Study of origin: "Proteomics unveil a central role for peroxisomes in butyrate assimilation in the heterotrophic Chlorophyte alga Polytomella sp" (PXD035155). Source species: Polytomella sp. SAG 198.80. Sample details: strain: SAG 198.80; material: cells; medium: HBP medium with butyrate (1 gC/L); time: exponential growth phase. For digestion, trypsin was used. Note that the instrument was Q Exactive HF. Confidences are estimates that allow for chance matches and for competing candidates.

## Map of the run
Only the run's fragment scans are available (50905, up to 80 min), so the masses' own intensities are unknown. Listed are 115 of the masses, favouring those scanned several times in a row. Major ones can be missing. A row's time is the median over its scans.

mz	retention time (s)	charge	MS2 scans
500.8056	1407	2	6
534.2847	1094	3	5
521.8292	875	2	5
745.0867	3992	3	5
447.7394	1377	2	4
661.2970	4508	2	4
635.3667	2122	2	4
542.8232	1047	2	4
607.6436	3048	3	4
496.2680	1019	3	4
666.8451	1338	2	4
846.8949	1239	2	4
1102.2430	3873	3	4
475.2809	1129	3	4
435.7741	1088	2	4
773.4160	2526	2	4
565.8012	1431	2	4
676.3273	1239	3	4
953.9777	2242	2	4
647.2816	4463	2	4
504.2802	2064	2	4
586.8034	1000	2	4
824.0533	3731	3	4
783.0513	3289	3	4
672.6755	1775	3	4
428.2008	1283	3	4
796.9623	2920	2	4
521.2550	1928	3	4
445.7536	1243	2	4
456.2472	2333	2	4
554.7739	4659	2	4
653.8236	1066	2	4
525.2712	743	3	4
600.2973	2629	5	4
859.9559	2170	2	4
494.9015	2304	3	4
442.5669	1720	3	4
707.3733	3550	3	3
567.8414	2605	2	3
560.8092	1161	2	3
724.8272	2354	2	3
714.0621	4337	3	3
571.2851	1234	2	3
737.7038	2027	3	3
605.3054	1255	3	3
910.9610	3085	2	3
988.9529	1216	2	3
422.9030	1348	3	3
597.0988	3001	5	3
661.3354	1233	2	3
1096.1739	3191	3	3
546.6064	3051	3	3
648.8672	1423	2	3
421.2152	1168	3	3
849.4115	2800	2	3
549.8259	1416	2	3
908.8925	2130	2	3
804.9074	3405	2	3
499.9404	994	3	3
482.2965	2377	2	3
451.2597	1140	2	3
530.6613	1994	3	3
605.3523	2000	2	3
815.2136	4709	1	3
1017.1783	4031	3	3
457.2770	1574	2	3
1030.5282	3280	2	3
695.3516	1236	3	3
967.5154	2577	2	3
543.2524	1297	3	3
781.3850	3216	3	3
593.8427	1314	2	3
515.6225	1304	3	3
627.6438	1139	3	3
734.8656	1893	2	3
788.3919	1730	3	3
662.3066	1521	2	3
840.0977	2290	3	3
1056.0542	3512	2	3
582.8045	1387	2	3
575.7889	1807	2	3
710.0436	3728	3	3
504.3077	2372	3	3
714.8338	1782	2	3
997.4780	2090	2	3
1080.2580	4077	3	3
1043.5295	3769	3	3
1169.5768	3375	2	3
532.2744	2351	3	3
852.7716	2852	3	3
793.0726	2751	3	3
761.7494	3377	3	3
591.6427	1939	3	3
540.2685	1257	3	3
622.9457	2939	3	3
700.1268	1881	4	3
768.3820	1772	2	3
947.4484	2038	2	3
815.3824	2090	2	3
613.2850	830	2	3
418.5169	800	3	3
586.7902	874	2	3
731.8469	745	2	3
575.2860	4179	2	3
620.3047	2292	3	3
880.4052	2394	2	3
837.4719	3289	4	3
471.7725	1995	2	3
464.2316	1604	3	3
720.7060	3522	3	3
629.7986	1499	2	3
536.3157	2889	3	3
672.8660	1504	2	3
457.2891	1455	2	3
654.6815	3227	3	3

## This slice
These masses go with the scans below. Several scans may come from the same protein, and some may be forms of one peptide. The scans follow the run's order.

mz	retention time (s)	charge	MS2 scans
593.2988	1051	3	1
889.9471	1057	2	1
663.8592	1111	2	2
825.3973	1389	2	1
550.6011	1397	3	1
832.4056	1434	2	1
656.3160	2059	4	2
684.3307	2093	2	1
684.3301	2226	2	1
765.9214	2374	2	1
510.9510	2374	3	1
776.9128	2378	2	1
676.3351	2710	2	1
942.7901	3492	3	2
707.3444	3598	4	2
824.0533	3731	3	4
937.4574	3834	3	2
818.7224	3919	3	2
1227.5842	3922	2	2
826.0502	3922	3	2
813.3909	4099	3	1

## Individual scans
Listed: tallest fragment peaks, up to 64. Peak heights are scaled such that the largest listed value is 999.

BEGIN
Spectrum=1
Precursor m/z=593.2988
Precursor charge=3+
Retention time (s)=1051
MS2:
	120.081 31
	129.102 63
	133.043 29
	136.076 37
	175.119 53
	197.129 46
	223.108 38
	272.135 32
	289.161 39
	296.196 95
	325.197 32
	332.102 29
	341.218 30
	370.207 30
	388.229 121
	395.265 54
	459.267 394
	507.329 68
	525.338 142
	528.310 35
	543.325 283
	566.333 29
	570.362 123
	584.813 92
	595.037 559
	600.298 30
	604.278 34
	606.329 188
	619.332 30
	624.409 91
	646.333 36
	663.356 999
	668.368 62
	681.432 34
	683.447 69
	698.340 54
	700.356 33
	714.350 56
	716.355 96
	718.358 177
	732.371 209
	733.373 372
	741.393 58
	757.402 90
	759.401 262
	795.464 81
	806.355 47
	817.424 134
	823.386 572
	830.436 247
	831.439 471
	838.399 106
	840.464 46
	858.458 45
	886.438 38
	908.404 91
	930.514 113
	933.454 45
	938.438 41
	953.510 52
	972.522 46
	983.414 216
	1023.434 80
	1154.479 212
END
Fragment matches:
| m/z | ion |
|---|---|
| 120.08 | imm. F |
| 133.04 | imm. C(cam) |
| 175.12 | y(1) |
| 197.13 | internal-PV |
| 272.14 | y(2)-NH3 |
| 289.16 | y(2) |
| 296.20 | internal-PVV |
| 332.10 | internal-GNC(cam) |
| 341.22 | b(7)^2 |
| 370.21 | internal-VVGN |
| 388.23 | y(3) |
| 395.27 | internal-PVVV |
| 459.27 | y(4) |
| 507.33 | b(5)-H2O |
| 525.34 | b(5) |
| 606.33 | y(5) |
| 624.41 | b(6) |
| 646.33 | y(6)-NH3 |
| 663.36 | y(6) |
| 681.43 | b(7) |
| 795.46 | b(8) |
| 806.36 | y(7)-NH3 |
| 823.39 | y(7) |
| 983.41 | y(8) |
| 1154.48 | y(10) |
First choice: KTPVVVGNC(cam)C(cam)GFAVNR (0.99)

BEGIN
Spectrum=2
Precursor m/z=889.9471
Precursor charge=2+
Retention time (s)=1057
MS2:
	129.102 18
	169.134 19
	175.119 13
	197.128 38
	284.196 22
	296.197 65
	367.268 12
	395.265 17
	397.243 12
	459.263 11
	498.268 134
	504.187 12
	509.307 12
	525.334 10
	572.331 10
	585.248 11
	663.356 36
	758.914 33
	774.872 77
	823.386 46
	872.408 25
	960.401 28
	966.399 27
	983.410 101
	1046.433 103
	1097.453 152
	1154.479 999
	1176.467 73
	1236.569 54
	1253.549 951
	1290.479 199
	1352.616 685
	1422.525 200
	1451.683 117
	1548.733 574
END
Fragment matches:
| m/z | ion |
|---|---|
| 169.13 | internal-PV-CO |
| 175.12 | y(1) |
| 197.13 | internal-PV |
| 296.20 | internal-PVV |
| 395.27 | internal-PVVV |
| 397.24 | internal-TPVV |
| 459.26 | y(4) |
| 525.33 | b(5) |
| 663.36 | y(6) |
| 774.87 | y(14)^2 |
| 823.39 | y(7) |
| 966.40 | y(8)-NH3 |
| 983.41 | y(8) |
| 1097.45 | y(9) |
| 1154.48 | y(10) |
| 1253.55 | y(11) |
| 1352.62 | y(12) |
| 1451.68 | y(13) |
| 1548.73 | y(14) |
First choice: KTPVVVGNC(cam)C(cam)GFAVNR isolated at M+1 (0.99)

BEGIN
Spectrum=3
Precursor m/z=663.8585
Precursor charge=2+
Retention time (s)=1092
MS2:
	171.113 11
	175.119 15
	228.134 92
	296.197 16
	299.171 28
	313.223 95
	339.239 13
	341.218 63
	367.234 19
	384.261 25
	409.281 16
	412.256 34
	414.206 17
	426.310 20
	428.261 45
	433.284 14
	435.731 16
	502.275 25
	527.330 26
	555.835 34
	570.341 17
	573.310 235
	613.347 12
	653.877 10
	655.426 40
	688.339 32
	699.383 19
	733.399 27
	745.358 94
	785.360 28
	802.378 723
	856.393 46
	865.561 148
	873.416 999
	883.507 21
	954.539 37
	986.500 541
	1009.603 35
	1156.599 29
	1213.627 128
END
Fragment matches:
| m/z | ion |
|---|---|
| 171.11 | b(2) |
| 175.12 | y(1) |
| 228.13 | b(3) |
| 299.17 | internal-LAGG |
| 313.22 | a(4) |
| 341.22 | b(4) |
| 414.21 | y(3)-NH3 |
| 502.28 | y(4) |
| 573.31 | y(5) |
| 688.34 | y(6) |
| 745.36 | y(7) |
| 785.36 | y(8)-NH3 |
| 802.38 | y(8) |
| 856.39 | y(9)-NH3 |
| 873.42 | y(9) |
| 986.50 | y(10) |
| 1156.60 | y(12) |
| 1213.63 | y(13) |
First choice: IGGLLAGGDAAQQR (0.99)

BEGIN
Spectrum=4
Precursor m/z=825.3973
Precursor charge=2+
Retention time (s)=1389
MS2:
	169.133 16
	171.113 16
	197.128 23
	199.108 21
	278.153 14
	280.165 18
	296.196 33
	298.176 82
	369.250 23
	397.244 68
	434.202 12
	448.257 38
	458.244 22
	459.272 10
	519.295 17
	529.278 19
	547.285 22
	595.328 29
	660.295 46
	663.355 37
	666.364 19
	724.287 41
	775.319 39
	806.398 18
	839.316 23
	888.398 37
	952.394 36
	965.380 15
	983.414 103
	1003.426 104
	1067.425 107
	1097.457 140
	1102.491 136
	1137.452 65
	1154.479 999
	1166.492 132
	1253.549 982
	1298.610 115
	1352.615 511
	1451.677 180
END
Compared with scan 1, the neutral mass is about 128.09 Da lighter. The peaks in common include scan 1's y(6), y(8) and y(10). Moved by the same mass: scan 1's b(5) to 397.24 (b(4) here).
Fragment matches:
| m/z | ion |
|---|---|
| 169.13 | internal-PV-CO |
| 171.11 | a(2) |
| 197.13 | internal-PV |
| 199.11 | b(2) |
| 280.17 | b(3)-H2O |
| 296.20 | internal-PVV |
| 298.18 | b(3) |
| 369.25 | a(4) |
| 397.24 | b(4) |
| 663.36 | y(6) |
| 983.41 | y(8) |
| 1097.46 | y(9) |
| 1137.45 | y(10)-NH3 |
| 1154.48 | y(10) |
| 1253.55 | y(11) |
| 1352.62 | y(12) |
| 1451.68 | y(13) |
First choice: TPVVVGNC(cam)C(cam)GFAVNR (0.99)
Another precursor seems to contribute: VANPVVDLDGDEM(ox)TR, 2+, precursor 823.89. Ions: y(6) 724.29, y(7) 839.32, y(9) 1067.43, y(10) 1166.49

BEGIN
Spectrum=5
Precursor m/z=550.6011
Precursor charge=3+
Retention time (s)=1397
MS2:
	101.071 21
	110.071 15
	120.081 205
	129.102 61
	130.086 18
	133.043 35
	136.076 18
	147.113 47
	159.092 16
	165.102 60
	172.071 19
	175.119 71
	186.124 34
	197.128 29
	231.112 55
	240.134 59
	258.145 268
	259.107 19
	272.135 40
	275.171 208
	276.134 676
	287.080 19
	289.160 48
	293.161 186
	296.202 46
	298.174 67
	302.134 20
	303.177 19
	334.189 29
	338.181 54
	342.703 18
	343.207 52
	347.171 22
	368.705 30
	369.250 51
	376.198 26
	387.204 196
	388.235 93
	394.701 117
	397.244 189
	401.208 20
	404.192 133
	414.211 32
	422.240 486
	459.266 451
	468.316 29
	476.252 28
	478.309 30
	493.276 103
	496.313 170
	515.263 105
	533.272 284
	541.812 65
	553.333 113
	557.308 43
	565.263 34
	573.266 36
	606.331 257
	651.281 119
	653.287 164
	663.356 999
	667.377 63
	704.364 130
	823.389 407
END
Same neutral mass as scan 4, at another charge and at about the same time. The peaks in common include that scan's b(3), b(4) and y(6).
Fragment matches:
| m/z | ion |
|---|---|
| 120.08 | imm. F |
| 133.04 | imm. C(cam) |
| 172.07 | internal-GN |
| 175.12 | y(1) |
| 197.13 | internal-PV |
| 272.14 | y(2)-NH3 |
| 276.13 | internal-GFA |
| 289.16 | y(2) |
| 298.17 | b(3) |
| 369.25 | a(4) |
| 397.24 | b(4) |
| 459.27 | y(4) |
| 468.32 | a(5) |
| 496.31 | b(5) |
| 553.33 | b(6) |
| 606.33 | y(5) |
| 663.36 | y(6) |
| 667.38 | b(7) |
| 823.39 | y(7) |
First choice: TPVVVGNC(cam)C(cam)GFAVNR (0.99)

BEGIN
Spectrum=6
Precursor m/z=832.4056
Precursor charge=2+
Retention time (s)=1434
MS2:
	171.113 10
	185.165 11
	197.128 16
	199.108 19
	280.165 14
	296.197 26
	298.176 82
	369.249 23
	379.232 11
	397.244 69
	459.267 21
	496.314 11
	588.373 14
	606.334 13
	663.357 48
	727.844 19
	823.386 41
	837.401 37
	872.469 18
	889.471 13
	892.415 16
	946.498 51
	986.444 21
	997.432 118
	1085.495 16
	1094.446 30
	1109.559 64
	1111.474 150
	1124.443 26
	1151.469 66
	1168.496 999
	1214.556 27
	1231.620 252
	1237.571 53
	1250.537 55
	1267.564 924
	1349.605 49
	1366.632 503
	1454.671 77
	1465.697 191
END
Compared with scan 5, this peptide measures about 14.02 Da heavier. Shared peaks include scan 5's b(3), b(4), b(5), y(4), y(5), y(6) and y(7).
Fragment matches:
| m/z | ion |
|---|---|
| 171.11 | a(2) |
| 197.13 | internal-PV |
| 199.11 | b(2) |
| 280.17 | b(3)-H2O |
| 296.20 | internal-PVV |
| 298.18 | b(3) |
| 369.25 | a(4) |
| 379.23 | b(4)-H2O |
| 397.24 | b(4) |
| 459.27 | y(4) |
| 496.31 | b(5) |
| 606.33 | y(5) |
| 663.36 | y(6) |
| 823.39 | y(7) |
| 997.43 | y(8) |
| 1094.45 | y(9)-NH3 |
| 1111.47 | y(9) |
| 1151.47 | y(10)-NH3 |
| 1168.50 | y(10) |
| 1250.54 | y(11)-NH3 |
| 1267.56 | y(11) |
| 1349.61 | y(12)-NH3 |
| 1366.63 | y(12) |
| 1465.70 | y(13) |
First choice: TPVVVGNC(pam)C(cam)GFAVNR (0.90)

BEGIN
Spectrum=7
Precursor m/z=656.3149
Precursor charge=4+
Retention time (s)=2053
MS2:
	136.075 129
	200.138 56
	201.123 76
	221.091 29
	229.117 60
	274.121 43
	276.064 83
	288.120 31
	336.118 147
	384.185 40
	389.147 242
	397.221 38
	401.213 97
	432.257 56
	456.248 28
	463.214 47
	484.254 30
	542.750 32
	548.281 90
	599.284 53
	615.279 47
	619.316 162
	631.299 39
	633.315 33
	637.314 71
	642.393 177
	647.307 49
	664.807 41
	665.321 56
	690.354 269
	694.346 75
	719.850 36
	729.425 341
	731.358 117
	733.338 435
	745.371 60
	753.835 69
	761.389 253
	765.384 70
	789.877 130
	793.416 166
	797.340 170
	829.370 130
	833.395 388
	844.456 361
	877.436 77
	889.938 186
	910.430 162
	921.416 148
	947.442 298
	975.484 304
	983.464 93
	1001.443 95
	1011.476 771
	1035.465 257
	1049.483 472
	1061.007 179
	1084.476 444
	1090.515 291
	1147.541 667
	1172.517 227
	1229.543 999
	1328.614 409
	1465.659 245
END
Fragment matches:
| m/z | ion |
|---|---|
| 201.12 | internal-IS |
| 229.12 | internal-DL |
| 274.12 | b(2) |
| 276.06 | internal-C(cam)D |
| 384.19 | y(3)-NH3 |
| 389.15 | b(3) |
| 401.21 | y(3) |
| 548.28 | y(4) |
| 615.28 | y(11)^2 |
| 619.32 | y(5) |
| 664.81 | y(12)^2 |
| 690.35 | y(6) |
| 733.34 | y(13)^2 |
| 745.37 | y(21)^3 |
| 761.39 | y(7) |
| 789.88 | y(14)^2 |
| 833.40 | y(15)^2 |
| 889.94 | y(16)^2 |
| 921.42 | y(8) |
| 947.44 | y(17)^2 |
| 1011.48 | y(19)^2 |
| 1035.47 | y(9) |
| 1061.01 | y(20)^2 |
| 1172.52 | y(10) |
| 1229.54 | y(11) |
| 1328.61 | y(12) |
| 1465.66 | y(13) |
First choice: LC(cam)DLVGADISLHVGHNC(cam)AAAFPER (0.99)

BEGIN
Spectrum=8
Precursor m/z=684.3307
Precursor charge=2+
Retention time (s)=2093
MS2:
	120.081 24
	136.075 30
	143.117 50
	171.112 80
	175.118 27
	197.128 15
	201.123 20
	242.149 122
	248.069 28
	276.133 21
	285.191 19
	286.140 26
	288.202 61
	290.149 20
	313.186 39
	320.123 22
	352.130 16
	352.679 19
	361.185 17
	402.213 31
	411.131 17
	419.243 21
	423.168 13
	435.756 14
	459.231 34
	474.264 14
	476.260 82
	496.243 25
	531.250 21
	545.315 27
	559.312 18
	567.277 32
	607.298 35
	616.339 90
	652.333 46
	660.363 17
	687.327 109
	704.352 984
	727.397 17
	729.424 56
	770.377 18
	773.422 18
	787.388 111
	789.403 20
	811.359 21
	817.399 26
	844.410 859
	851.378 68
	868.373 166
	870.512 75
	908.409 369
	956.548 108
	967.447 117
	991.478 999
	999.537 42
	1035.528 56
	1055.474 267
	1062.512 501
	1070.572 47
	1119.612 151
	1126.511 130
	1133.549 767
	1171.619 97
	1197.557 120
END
Fragment matches:
| m/z | ion |
|---|---|
| 120.08 | imm. F |
| 143.12 | a(2) |
| 171.11 | b(2) |
| 175.12 | y(1) |
| 242.15 | b(3) |
| 276.13 | internal-AFG |
| 285.19 | a(4) |
| 290.15 | internal-AAF |
| 313.19 | b(4) |
| 352.13 | internal-FGM(ox) |
| 352.68 | y(6)^2 |
| 402.21 | y(3)-NH3 |
| 419.24 | y(3) |
| 423.17 | internal-AFGM(ox) |
| 459.23 | y(4)-NH3 |
| 476.26 | y(4) |
| 607.30 | y(5) |
| 652.33 | parent-CH4SO^2 |
| 687.33 | y(6)-NH3 |
| 704.35 | y(6) |
| 787.39 | y(7)-CH4SO |
| 844.41 | y(8)-CH4SO |
| 908.41 | y(8) |
| 991.48 | y(9)-CH4SO |
| 1055.47 | y(9) |
| 1062.51 | y(10)-CH4SO |
| 1126.51 | y(10) |
| 1133.55 | y(11)-CH4SO |
| 1197.56 | y(11) |
First choice: AVAAFGM(ox)PMGPFR (0.99)

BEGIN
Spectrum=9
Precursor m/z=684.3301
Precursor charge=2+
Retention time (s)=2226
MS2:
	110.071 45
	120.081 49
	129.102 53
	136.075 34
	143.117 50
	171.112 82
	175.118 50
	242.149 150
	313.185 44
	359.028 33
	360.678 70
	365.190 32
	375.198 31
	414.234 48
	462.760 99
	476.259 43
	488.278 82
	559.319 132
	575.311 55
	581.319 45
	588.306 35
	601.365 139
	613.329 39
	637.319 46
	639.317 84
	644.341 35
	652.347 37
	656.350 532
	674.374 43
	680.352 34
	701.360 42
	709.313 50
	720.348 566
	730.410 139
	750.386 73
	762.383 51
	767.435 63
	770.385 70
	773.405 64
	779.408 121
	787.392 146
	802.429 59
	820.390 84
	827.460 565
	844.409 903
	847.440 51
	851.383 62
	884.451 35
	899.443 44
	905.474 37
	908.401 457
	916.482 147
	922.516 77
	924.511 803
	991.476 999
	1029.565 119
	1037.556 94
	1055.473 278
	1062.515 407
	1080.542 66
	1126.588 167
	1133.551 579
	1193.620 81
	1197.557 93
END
The same precursor as scan 8, but 2 min later. A modification may sit on another residue here, which would move the fragments between the two sites. The peaks in common include that scan's b(2), b(3), b(4), y(1), y(4), y(8), y(9) and y(11).
Fragment matches:
| m/z | ion |
|---|---|
| 120.08 | imm. F |
| 143.12 | a(2) |
| 171.11 | b(2) |
| 175.12 | y(1) |
| 242.15 | b(3) |
| 313.19 | b(4) |
| 360.68 | y(6)^2 |
| 476.26 | y(4) |
| 656.35 | y(6)-CH4SO |
| 720.35 | y(6) |
| 787.39 | y(7)-CH4SO |
| 844.41 | y(8)-CH4SO |
| 851.38 | y(7) |
| 908.40 | y(8) |
| 991.48 | y(9)-CH4SO |
| 1055.47 | y(9) |
| 1062.52 | y(10)-CH4SO |
| 1133.55 | y(11)-CH4SO |
| 1197.56 | y(11) |
First choice: AVAAFGMPM(ox)GPFR (0.99)
Another precursor seems to contribute: GVGPEKDHIFLHLNHLPPELLAER, 4+, precursor 683.62. Ions: y(3) 375.20, y(4) 488.28, y(5) 601.37, y(6) 730.41, b(8) 820.39, y(7) 827.46, y(8) 924.51, b(10) 1080.54, b(11) 1193.62

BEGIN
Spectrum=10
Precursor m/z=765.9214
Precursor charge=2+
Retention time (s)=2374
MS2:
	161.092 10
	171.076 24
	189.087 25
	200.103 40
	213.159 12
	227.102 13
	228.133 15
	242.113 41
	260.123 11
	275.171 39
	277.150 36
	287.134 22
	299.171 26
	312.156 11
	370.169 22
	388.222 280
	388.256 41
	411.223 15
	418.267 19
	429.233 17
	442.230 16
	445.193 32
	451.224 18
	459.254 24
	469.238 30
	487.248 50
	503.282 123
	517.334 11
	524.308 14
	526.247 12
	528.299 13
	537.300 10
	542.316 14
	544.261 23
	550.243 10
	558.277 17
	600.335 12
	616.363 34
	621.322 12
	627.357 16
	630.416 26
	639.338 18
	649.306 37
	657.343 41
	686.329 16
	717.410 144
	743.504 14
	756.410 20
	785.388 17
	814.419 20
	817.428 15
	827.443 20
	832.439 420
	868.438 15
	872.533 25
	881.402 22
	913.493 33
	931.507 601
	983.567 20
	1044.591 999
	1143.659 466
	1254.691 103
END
Fragment matches:
| m/z | ion |
|---|---|
| 161.09 | a(2) |
| 171.08 | b(2)-H2O |
| 189.09 | b(2) |
| 200.10 | internal-AQ |
| 213.16 | internal-VL |
| 228.13 | internal-QV |
| 242.11 | b(3)-H2O |
| 260.12 | b(3) |
| 275.17 | y(3) |
| 287.13 | internal-SAQ |
| 299.17 | internal-AQV |
| 370.17 | b(4)-H2O |
| 388.26 | y(4) |
| 429.23 | internal-LVDT |
| 445.19 | internal-DTID |
| 459.25 | a(5) |
| 469.24 | b(5)-H2O |
| 487.25 | b(5) |
| 503.28 | y(5) |
| 600.34 | b(6) |
| 616.36 | y(6) |
| 627.36 | y(12)-H2O^2 |
| 717.41 | y(7) |
| 832.44 | y(8) |
| 913.49 | y(9)-H2O |
| 931.51 | y(9) |
| 1044.59 | y(10) |
| 1143.66 | y(11) |
| 1254.69 | y(12)-NH3 |
First choice: TSAQVLVDTIDLGAK (0.99)

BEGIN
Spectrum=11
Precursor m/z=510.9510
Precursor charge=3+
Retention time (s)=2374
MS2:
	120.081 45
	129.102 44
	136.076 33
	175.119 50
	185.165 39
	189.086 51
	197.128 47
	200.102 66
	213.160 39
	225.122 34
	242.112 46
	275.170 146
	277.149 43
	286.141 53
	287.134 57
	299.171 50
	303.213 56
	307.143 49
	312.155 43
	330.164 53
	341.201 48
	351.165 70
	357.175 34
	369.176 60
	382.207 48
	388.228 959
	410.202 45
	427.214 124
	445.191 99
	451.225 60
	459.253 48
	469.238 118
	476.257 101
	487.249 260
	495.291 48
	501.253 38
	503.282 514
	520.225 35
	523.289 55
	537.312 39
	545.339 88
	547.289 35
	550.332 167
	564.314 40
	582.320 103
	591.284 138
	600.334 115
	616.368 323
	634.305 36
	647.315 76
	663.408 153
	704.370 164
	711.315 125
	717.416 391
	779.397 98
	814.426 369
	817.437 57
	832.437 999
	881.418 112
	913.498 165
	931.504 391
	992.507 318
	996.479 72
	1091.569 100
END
The same neutral mass as scan 10, at another charge and at about the same time. Recurring here: scan 10's b(5), b(6), y(3), y(5), y(6), y(7), y(8) and y(9).
Fragment matches:
| m/z | ion |
|---|---|
| 129.10 | y(1)-H2O |
| 185.17 | internal-VL-CO |
| 189.09 | b(2) |
| 200.10 | internal-AQ |
| 213.16 | internal-VL |
| 242.11 | b(3)-H2O |
| 275.17 | y(3) |
| 286.14 | internal-DLG |
| 287.13 | internal-SAQ |
| 299.17 | internal-AQV |
| 312.16 | internal-DTI-H2O |
| 330.16 | internal-DTI |
| 357.18 | internal-DLGA |
| 445.19 | internal-DTID |
| 459.25 | a(5) |
| 469.24 | b(5)-H2O |
| 487.25 | b(5) |
| 503.28 | y(5) |
| 582.32 | b(6)-H2O |
| 600.33 | b(6) |
| 616.37 | y(6) |
| 717.42 | y(7) |
| 814.43 | b(8) |
| 832.44 | y(8) |
| 913.50 | y(9)-H2O |
| 931.50 | y(9) |
First choice: TSAQVLVDTIDLGAK (0.99)

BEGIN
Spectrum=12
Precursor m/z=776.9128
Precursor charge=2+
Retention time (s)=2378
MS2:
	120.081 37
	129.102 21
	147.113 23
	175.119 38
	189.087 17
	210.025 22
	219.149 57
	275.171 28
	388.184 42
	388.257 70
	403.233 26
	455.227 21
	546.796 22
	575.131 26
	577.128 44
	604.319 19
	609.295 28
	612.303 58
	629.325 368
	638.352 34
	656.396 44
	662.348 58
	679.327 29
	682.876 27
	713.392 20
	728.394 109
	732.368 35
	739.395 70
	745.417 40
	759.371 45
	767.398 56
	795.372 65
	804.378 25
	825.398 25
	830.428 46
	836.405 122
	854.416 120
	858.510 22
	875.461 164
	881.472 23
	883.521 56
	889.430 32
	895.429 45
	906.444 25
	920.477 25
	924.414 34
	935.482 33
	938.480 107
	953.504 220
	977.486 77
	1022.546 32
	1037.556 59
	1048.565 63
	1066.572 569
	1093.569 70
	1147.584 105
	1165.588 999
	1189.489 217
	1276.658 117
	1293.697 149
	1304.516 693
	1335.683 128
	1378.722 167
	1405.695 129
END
Relative to scan 11, the neutral mass is about 21.98 Da heavier. Recurring here: that scan's b(2) and y(3). Moved by the same mass: scan 11's y(6) to 638.35, y(7) to 739.40, y(8) to 854.42, y(9) to 953.50.
Fragment matches:
| m/z | ion |
|---|---|
| 129.10 | y(1)-H2O |
| 147.11 | y(1) |
| 189.09 | b(2) |
| 275.17 | y(3) |
| 388.18 | b(4) |
| 388.26 | y(4) |
| 638.35 | y(6) |
| 682.88 | y(13)^2 |
| 739.40 | y(7) |
| 836.41 | y(8)-H2O |
| 854.42 | y(8) |
| 935.48 | y(9)-H2O |
| 953.50 | y(9) |
| 1048.57 | y(10)-H2O |
| 1066.57 | y(10) |
| 1165.59 | b(11) |
| 1276.66 | y(12)-NH3 |
| 1293.70 | y(12) |
| 1335.68 | b(13) |
First choice: TSAQVLVDTIDLGAK + a sodium ion in place of a proton (+21.982 Da) (site open) (0.90)

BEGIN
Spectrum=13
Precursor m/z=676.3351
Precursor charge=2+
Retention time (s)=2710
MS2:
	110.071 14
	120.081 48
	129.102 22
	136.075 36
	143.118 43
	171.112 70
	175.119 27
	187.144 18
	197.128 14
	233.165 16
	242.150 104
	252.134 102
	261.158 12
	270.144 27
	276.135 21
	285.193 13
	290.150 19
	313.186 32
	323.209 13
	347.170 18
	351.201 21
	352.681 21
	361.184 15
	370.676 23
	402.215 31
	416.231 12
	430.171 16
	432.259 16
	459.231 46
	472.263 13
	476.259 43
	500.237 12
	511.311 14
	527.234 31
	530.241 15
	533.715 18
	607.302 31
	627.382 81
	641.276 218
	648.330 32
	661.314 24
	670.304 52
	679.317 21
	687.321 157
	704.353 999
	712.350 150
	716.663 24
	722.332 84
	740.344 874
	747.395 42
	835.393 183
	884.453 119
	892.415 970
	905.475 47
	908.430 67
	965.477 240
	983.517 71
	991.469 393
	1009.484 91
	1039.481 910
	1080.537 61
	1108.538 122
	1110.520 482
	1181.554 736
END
Relative to scan 9, the neutral mass is about 15.99 Da lighter. Shared peaks include scan 9's b(2), b(3), b(4), y(1) and y(4). Moved by the same mass, divided by the ion's charge: that scan's y(6) to 704.35, y(6)^2 to 352.68, y(7) to 835.39, y(8) to 892.42, y(9) to 1039.48.
Fragment matches:
| m/z | ion |
|---|---|
| 120.08 | imm. F |
| 143.12 | a(2) |
| 171.11 | b(2) |
| 175.12 | y(1) |
| 242.15 | b(3) |
| 276.14 | internal-AFG |
| 285.19 | a(4) |
| 290.15 | internal-AAF |
| 313.19 | b(4) |
| 347.17 | internal-AAFG |
| 352.68 | y(6)^2 |
| 402.22 | y(3)-NH3 |
| 459.23 | y(4)-NH3 |
| 476.26 | y(4) |
| 530.24 | internal-PMGPF |
| 607.30 | y(5) |
| 687.32 | y(6)-NH3 |
| 704.35 | y(6) |
| 835.39 | y(7) |
| 892.42 | y(8) |
| 1039.48 | y(9) |
| 1110.52 | y(10) |
| 1181.55 | y(11) |
First choice: AVAAFGMPMGPFR (0.99)

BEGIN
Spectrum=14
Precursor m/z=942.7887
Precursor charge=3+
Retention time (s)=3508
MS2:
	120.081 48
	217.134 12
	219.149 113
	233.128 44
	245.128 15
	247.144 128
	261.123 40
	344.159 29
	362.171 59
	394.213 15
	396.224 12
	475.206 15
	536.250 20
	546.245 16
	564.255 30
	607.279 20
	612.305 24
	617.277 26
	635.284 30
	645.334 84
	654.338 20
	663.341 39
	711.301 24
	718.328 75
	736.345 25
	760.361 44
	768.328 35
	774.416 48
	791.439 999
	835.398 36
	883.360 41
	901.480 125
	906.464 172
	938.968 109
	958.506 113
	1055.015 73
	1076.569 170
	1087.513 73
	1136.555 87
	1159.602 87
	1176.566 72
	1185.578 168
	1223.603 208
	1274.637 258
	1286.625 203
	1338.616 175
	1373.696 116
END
Fragment matches:
| m/z | ion |
|---|---|
| 120.08 | imm. F |
| 217.13 | internal-FP-CO |
| 219.15 | a(2) |
| 233.13 | internal-PY-CO |
| 245.13 | internal-FP |
| 247.14 | b(2) |
| 261.12 | internal-PY |
| 344.16 | internal-PYT-H2O |
| 362.17 | internal-PYT |
| 394.21 | b(3) |
| 396.22 | y(6)^2 |
| 612.31 | y(10)^2 |
| 635.28 | internal-PYTMAA |
| 645.33 | internal-PYRID |
| 774.42 | y(6)-NH3 |
| 791.44 | y(6) |
| 906.46 | y(7) |
| 1076.57 | y(9) |
| 1159.60 | y(10)-CH4SO |
| 1223.60 | y(10) |
| 1274.64 | y(11)-CH4SO |
| 1338.62 | y(11) |
| 1373.70 | y(12)-CH4SO |
First choice: VFFPYTMAATM(ox)LVDM(ox)GIDPYRIDK (0.45) / VFFPYTM(ox)AATMLVDM(ox)GIDPYRIDK (0.45)
The peaks do not settle the modification site.

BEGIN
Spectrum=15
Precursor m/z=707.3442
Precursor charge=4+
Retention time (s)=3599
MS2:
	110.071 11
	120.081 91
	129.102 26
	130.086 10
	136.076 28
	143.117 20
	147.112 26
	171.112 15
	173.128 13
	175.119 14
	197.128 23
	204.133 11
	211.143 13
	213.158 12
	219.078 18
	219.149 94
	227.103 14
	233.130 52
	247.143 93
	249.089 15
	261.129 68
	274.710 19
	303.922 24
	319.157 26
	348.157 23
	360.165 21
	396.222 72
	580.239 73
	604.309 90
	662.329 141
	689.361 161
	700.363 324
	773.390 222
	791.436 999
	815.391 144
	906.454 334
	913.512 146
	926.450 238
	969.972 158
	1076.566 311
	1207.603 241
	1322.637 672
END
Fragment matches:
| m/z | ion |
|---|---|
| 120.08 | imm. F |
| 129.10 | y(1)-H2O |
| 130.09 | y(1)-NH3 |
| 136.08 | imm. Y |
| 143.12 | internal-GI-CO |
| 147.11 | y(1) |
| 171.11 | internal-GI |
| 213.16 | internal-LV |
| 219.08 | internal-M(ox)A |
| 219.15 | a(2) |
| 247.14 | b(2) |
| 249.09 | internal-TM(ox) |
| 396.22 | y(6)^2 |
| 580.24 | internal-PYTM(ox)A |
| 604.31 | y(10)^2 |
| 791.44 | y(6) |
| 906.45 | y(7) |
| 1076.57 | y(9) |
| 1207.60 | y(10) |
| 1322.64 | y(11) |
First choice: VFFPYTM(ox)AATM(ox)LVDMGIDPYRIDK (0.90)

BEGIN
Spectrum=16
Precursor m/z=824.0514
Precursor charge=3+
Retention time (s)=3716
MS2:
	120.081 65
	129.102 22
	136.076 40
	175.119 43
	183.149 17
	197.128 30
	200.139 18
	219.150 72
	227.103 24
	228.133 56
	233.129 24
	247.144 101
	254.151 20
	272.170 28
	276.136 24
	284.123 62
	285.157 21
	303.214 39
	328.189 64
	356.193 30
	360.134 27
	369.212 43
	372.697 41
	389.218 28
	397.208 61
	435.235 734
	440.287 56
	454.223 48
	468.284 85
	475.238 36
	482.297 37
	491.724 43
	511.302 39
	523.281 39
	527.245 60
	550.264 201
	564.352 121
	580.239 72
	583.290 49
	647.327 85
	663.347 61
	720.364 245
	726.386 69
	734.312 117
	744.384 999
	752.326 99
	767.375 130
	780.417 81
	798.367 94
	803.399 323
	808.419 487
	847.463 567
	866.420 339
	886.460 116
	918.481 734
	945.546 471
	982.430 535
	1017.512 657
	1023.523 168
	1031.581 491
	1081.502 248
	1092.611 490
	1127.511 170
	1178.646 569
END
Fragment matches:
| m/z | ion |
|---|---|
| 120.08 | imm. F |
| 136.08 | imm. Y |
| 175.12 | y(1) |
| 219.15 | a(2) |
| 247.14 | b(2) |
| 328.19 | internal-LVD |
| 435.24 | y(3) |
| 491.72 | y(8)^2 |
| 550.26 | y(4) |
| 663.35 | y(5) |
| 720.36 | y(6) |
| 803.40 | y(7)-CH4SO |
| 982.43 | y(8) |
| 1081.50 | y(9) |
First choice: VFFPYTM(ox)AATMLVDM(ox)GIDPYR (0.70) / VFFPYTMAATM(ox)LVDM(ox)GIDPYR (0.20)
The peaks do not settle the modification site.

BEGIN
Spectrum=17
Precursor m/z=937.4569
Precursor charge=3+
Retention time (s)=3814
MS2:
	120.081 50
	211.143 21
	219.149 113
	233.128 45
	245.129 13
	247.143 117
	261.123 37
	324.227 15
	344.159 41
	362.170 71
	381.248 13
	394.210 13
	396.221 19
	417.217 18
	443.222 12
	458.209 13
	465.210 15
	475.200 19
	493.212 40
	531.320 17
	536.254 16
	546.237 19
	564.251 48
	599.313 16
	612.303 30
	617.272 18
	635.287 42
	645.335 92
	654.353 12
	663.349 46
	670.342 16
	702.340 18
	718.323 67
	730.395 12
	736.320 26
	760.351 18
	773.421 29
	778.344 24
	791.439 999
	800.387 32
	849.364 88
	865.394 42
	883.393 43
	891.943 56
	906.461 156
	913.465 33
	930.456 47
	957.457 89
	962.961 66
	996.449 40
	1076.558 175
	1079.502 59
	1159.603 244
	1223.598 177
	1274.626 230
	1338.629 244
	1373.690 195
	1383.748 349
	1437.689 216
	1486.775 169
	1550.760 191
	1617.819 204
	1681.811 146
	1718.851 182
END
Against scan 15, this peptide measures about 16.00 Da lighter. Shared peaks include scan 15's b(2), y(6), y(6)^2, y(7) and y(9).
Fragment matches:
| m/z | ion |
|---|---|
| 120.08 | imm. F |
| 219.15 | a(2) |
| 233.13 | internal-PY-CO |
| 245.13 | internal-FP |
| 247.14 | b(2) |
| 261.12 | internal-PY |
| 344.16 | internal-PYT-H2O |
| 362.17 | internal-PYT |
| 394.21 | b(3) |
| 396.22 | y(6)^2 |
| 417.22 | internal-ATML |
| 531.32 | y(4) |
| 612.30 | y(10)^2 |
| 645.34 | internal-PYRID |
| 773.42 | y(6)-H2O |
| 791.44 | y(6) |
| 891.94 | y(15)^2 |
| 906.46 | y(7) |
| 957.46 | b(8) |
| 962.96 | y(17)^2 |
| 1076.56 | y(9) |
| 1159.60 | y(10)-CH4SO |
| 1223.60 | y(10) |
| 1274.63 | y(11)-CH4SO |
| 1338.63 | y(11) |
| 1373.69 | y(12)-CH4SO |
| 1437.69 | y(12) |
| 1486.78 | y(13)-CH4SO |
| 1550.76 | y(13) |
| 1617.82 | y(14)-CH4SO |
| 1681.81 | y(14) |
First choice: VFFPYTMAATMLVDM(ox)GIDPYRIDK (0.99)

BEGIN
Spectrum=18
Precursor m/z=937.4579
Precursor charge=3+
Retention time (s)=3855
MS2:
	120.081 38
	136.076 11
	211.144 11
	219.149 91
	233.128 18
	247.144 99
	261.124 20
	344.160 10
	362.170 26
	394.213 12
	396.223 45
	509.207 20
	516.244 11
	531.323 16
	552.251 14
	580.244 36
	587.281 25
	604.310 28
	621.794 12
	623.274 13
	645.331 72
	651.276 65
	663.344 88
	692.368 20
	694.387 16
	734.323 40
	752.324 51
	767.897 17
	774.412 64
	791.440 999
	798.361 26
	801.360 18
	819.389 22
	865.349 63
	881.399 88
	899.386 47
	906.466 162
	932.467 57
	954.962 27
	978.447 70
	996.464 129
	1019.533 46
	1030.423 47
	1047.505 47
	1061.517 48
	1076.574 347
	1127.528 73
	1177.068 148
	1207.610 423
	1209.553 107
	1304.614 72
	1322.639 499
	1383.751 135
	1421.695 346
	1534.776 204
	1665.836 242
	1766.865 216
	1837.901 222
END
The same precursor as scan 17. A modification may sit on another residue here, which would move the fragments between the two sites. The peaks in common include that scan's b(2), b(3), y(4), y(6), y(6)^2, y(7) and y(9).
Fragment matches:
| m/z | ion |
|---|---|
| 120.08 | imm. F |
| 136.08 | imm. Y |
| 219.15 | a(2) |
| 233.13 | internal-PY-CO |
| 247.14 | b(2) |
| 261.12 | internal-PY |
| 344.16 | internal-PYT-H2O |
| 362.17 | internal-PYT |
| 394.21 | b(3) |
| 396.22 | y(6)^2 |
| 509.21 | internal-PYTM(ox) |
| 531.32 | y(4) |
| 580.24 | internal-PYTM(ox)A |
| 604.31 | y(10)^2 |
| 645.33 | internal-PYRID |
| 651.28 | internal-PYTM(ox)AA |
| 694.39 | y(5) |
| 767.90 | y(13)^2 |
| 774.41 | y(6)-NH3 |
| 791.44 | y(6) |
| 906.47 | y(7) |
| 1076.57 | y(9) |
| 1127.53 | b(10)-H2O |
| 1207.61 | y(10) |
| 1209.55 | b(21)-H2O^2 |
| 1304.61 | y(11)-H2O |
| 1322.64 | y(11) |
| 1421.70 | y(12) |
| 1534.78 | y(13) |
| 1665.84 | y(14) |
| 1766.87 | y(15) |
| 1837.90 | y(16) |
First choice: VFFPYTM(ox)AATMLVDMGIDPYRIDK (0.99)

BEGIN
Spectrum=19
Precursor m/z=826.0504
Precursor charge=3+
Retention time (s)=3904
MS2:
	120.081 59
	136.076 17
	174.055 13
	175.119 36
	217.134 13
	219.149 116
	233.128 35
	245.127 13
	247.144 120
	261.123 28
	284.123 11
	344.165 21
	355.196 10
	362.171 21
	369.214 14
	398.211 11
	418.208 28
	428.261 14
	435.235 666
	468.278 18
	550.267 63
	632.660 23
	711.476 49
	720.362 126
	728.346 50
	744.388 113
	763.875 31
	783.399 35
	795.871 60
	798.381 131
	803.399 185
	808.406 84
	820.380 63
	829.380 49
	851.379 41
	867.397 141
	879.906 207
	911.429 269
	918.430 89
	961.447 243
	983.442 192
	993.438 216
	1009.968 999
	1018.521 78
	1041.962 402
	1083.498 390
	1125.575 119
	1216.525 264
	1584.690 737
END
Fragment matches:
| m/z | ion |
|---|---|
| 120.08 | imm. F |
| 136.08 | imm. Y |
| 175.12 | y(1) |
| 219.15 | a(2) |
| 247.14 | b(2) |
| 362.17 | internal-PYT |
| 418.21 | y(3)-NH3 |
| 435.24 | y(3) |
| 550.27 | y(4) |
| 720.36 | y(6) |
| 795.87 | y(14)^2 |
| 803.40 | y(7)-CH4SO |
| 820.38 | parent-NH3^3 |
| 867.40 | y(7) |
| 961.45 | y(17)-CH4SO^2 |
| 993.44 | y(17)^2 |
| 1009.97 | y(18)-CH4SO^2 |
| 1041.96 | y(18)^2 |
First choice: VFFPYTMAATMLVDM(ox)GIDPYR with a sodium ion in place of a proton (+21.982 Da) (unlocalised) (0.40)

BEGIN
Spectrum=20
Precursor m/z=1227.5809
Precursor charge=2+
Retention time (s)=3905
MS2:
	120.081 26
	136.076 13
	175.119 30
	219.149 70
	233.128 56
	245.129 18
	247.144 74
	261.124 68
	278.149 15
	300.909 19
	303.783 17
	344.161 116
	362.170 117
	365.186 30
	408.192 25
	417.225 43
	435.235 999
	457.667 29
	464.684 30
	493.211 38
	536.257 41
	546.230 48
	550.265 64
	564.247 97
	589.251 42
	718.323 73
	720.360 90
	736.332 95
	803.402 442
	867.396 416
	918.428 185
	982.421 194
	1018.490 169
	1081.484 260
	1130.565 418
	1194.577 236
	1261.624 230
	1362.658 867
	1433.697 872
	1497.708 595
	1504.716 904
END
Compared with scan 17, this peptide measures about 356.20 Da lighter. Recurring here: that scan's b(2). Shifted by that mass: that scan's y(4) to 175.12 (y(1) here), y(6) to 435.24 (y(3) here), y(7) to 550.27 (y(4) here), y(9) to 720.36 (y(6) here), y(10) to 867.40 (y(7) here).
Fragment matches:
| m/z | ion |
|---|---|
| 120.08 | imm. F |
| 136.08 | imm. Y |
| 175.12 | y(1) |
| 219.15 | a(2) |
| 247.14 | b(2) |
| 344.16 | internal-PYT-H2O |
| 362.17 | internal-PYT |
| 408.19 | internal-FPY |
| 417.23 | y(3)-H2O |
| 435.24 | y(3) |
| 493.21 | internal-PYTM |
| 550.27 | y(4) |
| 564.25 | internal-PYTMA |
| 720.36 | y(6) |
| 803.40 | y(7)-CH4SO |
| 867.40 | y(7) |
| 918.43 | y(8)-CH4SO |
| 982.42 | y(8) |
| 1081.48 | y(9) |
| 1194.58 | y(10) |
| 1261.62 | y(11)-CH4SO |
| 1433.70 | y(13)-CH4SO |
| 1497.71 | y(13) |
First choice: VFFPYTMAATMLVDM(ox)GIDPYR (0.99)

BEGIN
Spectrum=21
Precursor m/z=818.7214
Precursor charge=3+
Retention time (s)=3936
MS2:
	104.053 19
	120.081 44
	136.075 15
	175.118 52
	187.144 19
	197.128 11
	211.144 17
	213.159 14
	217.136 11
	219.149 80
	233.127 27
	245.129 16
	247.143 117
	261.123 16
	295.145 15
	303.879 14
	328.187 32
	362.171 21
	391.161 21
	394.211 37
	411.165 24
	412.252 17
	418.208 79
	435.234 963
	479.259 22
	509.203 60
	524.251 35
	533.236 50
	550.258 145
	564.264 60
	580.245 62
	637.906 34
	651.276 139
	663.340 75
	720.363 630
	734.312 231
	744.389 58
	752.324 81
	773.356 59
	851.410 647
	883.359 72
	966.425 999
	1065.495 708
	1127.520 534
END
Same neutral mass as scan 20, at another charge. A modification may sit on another residue here, which would move the fragments between the two sites. Recurring here: scan 20's b(2), y(1), y(3), y(4) and y(6).
Fragment matches:
| m/z | ion |
|---|---|
| 104.05 | imm. M |
| 120.08 | imm. F |
| 136.08 | imm. Y |
| 175.12 | y(1) |
| 213.16 | internal-LV |
| 219.15 | a(2) |
| 233.13 | internal-PY-CO |
| 245.13 | internal-FP |
| 247.14 | b(2) |
| 261.12 | internal-PY |
| 295.15 | internal-FF |
| 328.19 | internal-LVD |
| 362.17 | internal-PYT |
| 391.16 | internal-TM(ox)AA |
| 394.21 | b(3) |
| 418.21 | y(3)-NH3 |
| 435.23 | y(3) |
| 509.20 | internal-PYTM(ox) |
| 524.25 | y(9)-H2O^2 |
| 533.24 | y(4)-NH3 |
| 550.26 | y(4) |
| 580.25 | internal-PYTM(ox)A |
| 651.28 | internal-PYTM(ox)AA |
| 663.34 | y(5) |
| 720.36 | y(6) |
| 851.41 | y(7) |
| 966.43 | y(8) |
| 1065.50 | y(9) |
| 1127.52 | b(10)-H2O |
First choice: VFFPYTM(ox)AATMLVDMGIDPYR (0.70) / VFFPYTMAATM(ox)LVDMGIDPYR (0.25)
The peaks do not settle the modification site.

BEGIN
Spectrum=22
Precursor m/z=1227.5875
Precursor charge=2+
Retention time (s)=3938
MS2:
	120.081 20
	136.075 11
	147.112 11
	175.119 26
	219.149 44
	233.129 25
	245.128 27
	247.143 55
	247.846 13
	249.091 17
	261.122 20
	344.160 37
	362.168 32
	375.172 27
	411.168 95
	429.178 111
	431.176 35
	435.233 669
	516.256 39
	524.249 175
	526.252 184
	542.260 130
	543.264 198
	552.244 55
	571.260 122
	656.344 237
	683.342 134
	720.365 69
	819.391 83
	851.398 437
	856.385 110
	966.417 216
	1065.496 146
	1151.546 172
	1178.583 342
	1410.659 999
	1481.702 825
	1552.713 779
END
The same precursor as scan 20. A modification may sit on another residue here, which would move the fragments between the two sites. Shared peaks include that scan's b(2), y(1), y(3) and y(6).
Fragment matches:
| m/z | ion |
|---|---|
| 120.08 | imm. F |
| 136.08 | imm. Y |
| 175.12 | y(1) |
| 219.15 | a(2) |
| 233.13 | internal-PY-CO |
| 245.13 | internal-FP |
| 247.14 | b(2) |
| 249.09 | internal-TM(ox) |
| 261.12 | internal-PY |
| 344.16 | internal-PYT-H2O |
| 362.17 | internal-PYT |
| 435.23 | y(3) |
| 720.37 | y(6) |
| 851.40 | y(7) |
| 1065.50 | y(9) |
| 1178.58 | y(10) |
| 1410.66 | y(12) |
| 1481.70 | y(13) |
First choice: VFFPYTM(ox)AATMLVDMGIDPYR (0.90)

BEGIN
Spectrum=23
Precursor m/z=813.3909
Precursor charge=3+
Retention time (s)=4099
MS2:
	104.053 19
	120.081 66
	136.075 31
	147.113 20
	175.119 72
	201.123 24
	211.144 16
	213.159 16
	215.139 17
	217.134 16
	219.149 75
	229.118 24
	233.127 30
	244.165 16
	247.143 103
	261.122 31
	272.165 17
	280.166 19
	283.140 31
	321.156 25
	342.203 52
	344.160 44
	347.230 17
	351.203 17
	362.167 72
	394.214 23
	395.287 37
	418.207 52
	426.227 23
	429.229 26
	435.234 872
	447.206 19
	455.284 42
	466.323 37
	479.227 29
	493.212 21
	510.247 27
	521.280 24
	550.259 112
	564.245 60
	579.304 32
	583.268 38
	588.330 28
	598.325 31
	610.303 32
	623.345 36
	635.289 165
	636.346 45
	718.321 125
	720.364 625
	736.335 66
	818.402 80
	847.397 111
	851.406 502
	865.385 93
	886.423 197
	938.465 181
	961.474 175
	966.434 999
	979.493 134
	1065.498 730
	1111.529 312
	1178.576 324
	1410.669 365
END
Compared with scan 20, the neutral mass is about 16.00 Da lighter. Shared peaks include scan 20's b(2), y(1), y(3), y(4) and y(6). Moved by the same mass: that scan's y(7) to 851.41, y(8) to 966.43, y(9) to 1065.50, y(10) to 1178.58.
Fragment matches:
| m/z | ion |
|---|---|
| 104.05 | imm. M |
| 120.08 | imm. F |
| 136.08 | imm. Y |
| 175.12 | y(1) |
| 201.12 | internal-ID-CO |
| 213.16 | internal-LV |
| 219.15 | a(2) |
| 229.12 | internal-ID |
| 233.13 | internal-PY-CO |
| 247.14 | b(2) |
| 261.12 | internal-PY |
| 321.16 | y(2)-NH3 |
| 344.16 | internal-PYT-H2O |
| 362.17 | internal-PYT |
| 394.21 | b(3) |
| 418.21 | y(3)-NH3 |
| 435.23 | y(3) |
| 493.21 | internal-PYTM |
| 550.26 | y(4) |
| 564.25 | internal-PYTMA |
| 720.36 | y(6) |
| 851.41 | y(7) |
| 886.42 | b(7) |
| 966.43 | y(8) |
| 1065.50 | y(9) |
| 1111.53 | b(10)-H2O |
| 1178.58 | y(10) |
| 1410.67 | y(12) |
First choice: VFFPYTMAATMLVDMGIDPYR (0.99)

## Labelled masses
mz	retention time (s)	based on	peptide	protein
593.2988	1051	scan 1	KTPVVVGNC(cam)C(cam)GFAVNR	3-hydroxyacyl-CoA dehydrogenase (A0A7S0UTE4)
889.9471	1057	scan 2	KTPVVVGNC(cam)C(cam)GFAVNR isolated at M+1	3-hydroxyacyl-CoA dehydrogenase (A0A7S0UTE4)
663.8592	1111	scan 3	IGGLLAGGDAAQQR	3-hydroxyacyl-CoA dehydrogenase (A0A7S0UTE4)
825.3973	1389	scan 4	TPVVVGNC(cam)C(cam)GFAVNR	3-hydroxyacyl-CoA dehydrogenase (A0A7S0UTE4)
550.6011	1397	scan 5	TPVVVGNC(cam)C(cam)GFAVNR	3-hydroxyacyl-CoA dehydrogenase (A0A7S0UTE4)
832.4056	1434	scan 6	TPVVVGNC(pam)C(cam)GFAVNR	3-hydroxyacyl-CoA dehydrogenase (A0A7S0UTE4)
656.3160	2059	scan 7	LC(cam)DLVGADISLHVGHNC(cam)AAAFPER	3-hydroxyacyl-CoA dehydrogenase (A0A7S0UTE4)
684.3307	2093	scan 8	AVAAFGM(ox)PMGPFR	3-hydroxyacyl-CoA dehydrogenase (A0A7S0UTE4)
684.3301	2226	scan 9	AVAAFGMPM(ox)GPFR	3-hydroxyacyl-CoA dehydrogenase (A0A7S0UTE4)
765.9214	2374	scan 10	TSAQVLVDTIDLGAK	3-hydroxyacyl-CoA dehydrogenase (A0A7S0UTE4)
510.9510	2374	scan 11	TSAQVLVDTIDLGAK	3-hydroxyacyl-CoA dehydrogenase (A0A7S0UTE4)
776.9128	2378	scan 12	TSAQVLVDTIDLGAK with a sodium ion in place of a proton (+21.982 Da); the site is not settled	3-hydroxyacyl-CoA dehydrogenase (A0A7S0UTE4)
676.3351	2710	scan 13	AVAAFGMPMGPFR	3-hydroxyacyl-CoA dehydrogenase (A0A7S0UTE4)
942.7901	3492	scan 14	VFFPYTMAATM(ox)LVDM(ox)GIDPYRIDK (site uncertain)	3-hydroxyacyl-CoA dehydrogenase (A0A7S0UTE4)
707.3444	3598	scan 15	VFFPYTM(ox)AATM(ox)LVDMGIDPYRIDK	3-hydroxyacyl-CoA dehydrogenase (A0A7S0UTE4)
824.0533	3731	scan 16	VFFPYTM(ox)AATMLVDM(ox)GIDPYR (site uncertain)	3-hydroxyacyl-CoA dehydrogenase (A0A7S0UTE4)
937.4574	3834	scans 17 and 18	VFFPYTMAATMLVDM(ox)GIDPYRIDK	3-hydroxyacyl-CoA dehydrogenase (A0A7S0UTE4)
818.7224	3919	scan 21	VFFPYTM(ox)AATMLVDMGIDPYR (site uncertain)	3-hydroxyacyl-CoA dehydrogenase (A0A7S0UTE4)
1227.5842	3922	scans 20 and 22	VFFPYTMAATMLVDM(ox)GIDPYR	3-hydroxyacyl-CoA dehydrogenase (A0A7S0UTE4)
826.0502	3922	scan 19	VFFPYTMAATMLVDM(ox)GIDPYR + a sodium ion in place of a proton (+21.982 Da) (site open) (only a guess)	3-hydroxyacyl-CoA dehydrogenase (A0A7S0UTE4), if the peptide is right
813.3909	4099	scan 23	VFFPYTMAATMLVDMGIDPYR	3-hydroxyacyl-CoA dehydrogenase (A0A7S0UTE4)

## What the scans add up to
- Scans 1, 2, 3, 4, 5, 6, 7, 8, 9, 10, 11, 12, 13, 14, 15, 16, 17, 18, 20, 21, 22 and 23: 8 peptides of 3-hydroxyacyl-CoA dehydrogenase (PPAR00522_LOCUS4198, A0A7S0UTE4, Polytomella parva). These scans cover residues 430-443, 467-481 and 484-560 of its 747 residues. Scan 19 may belong here too.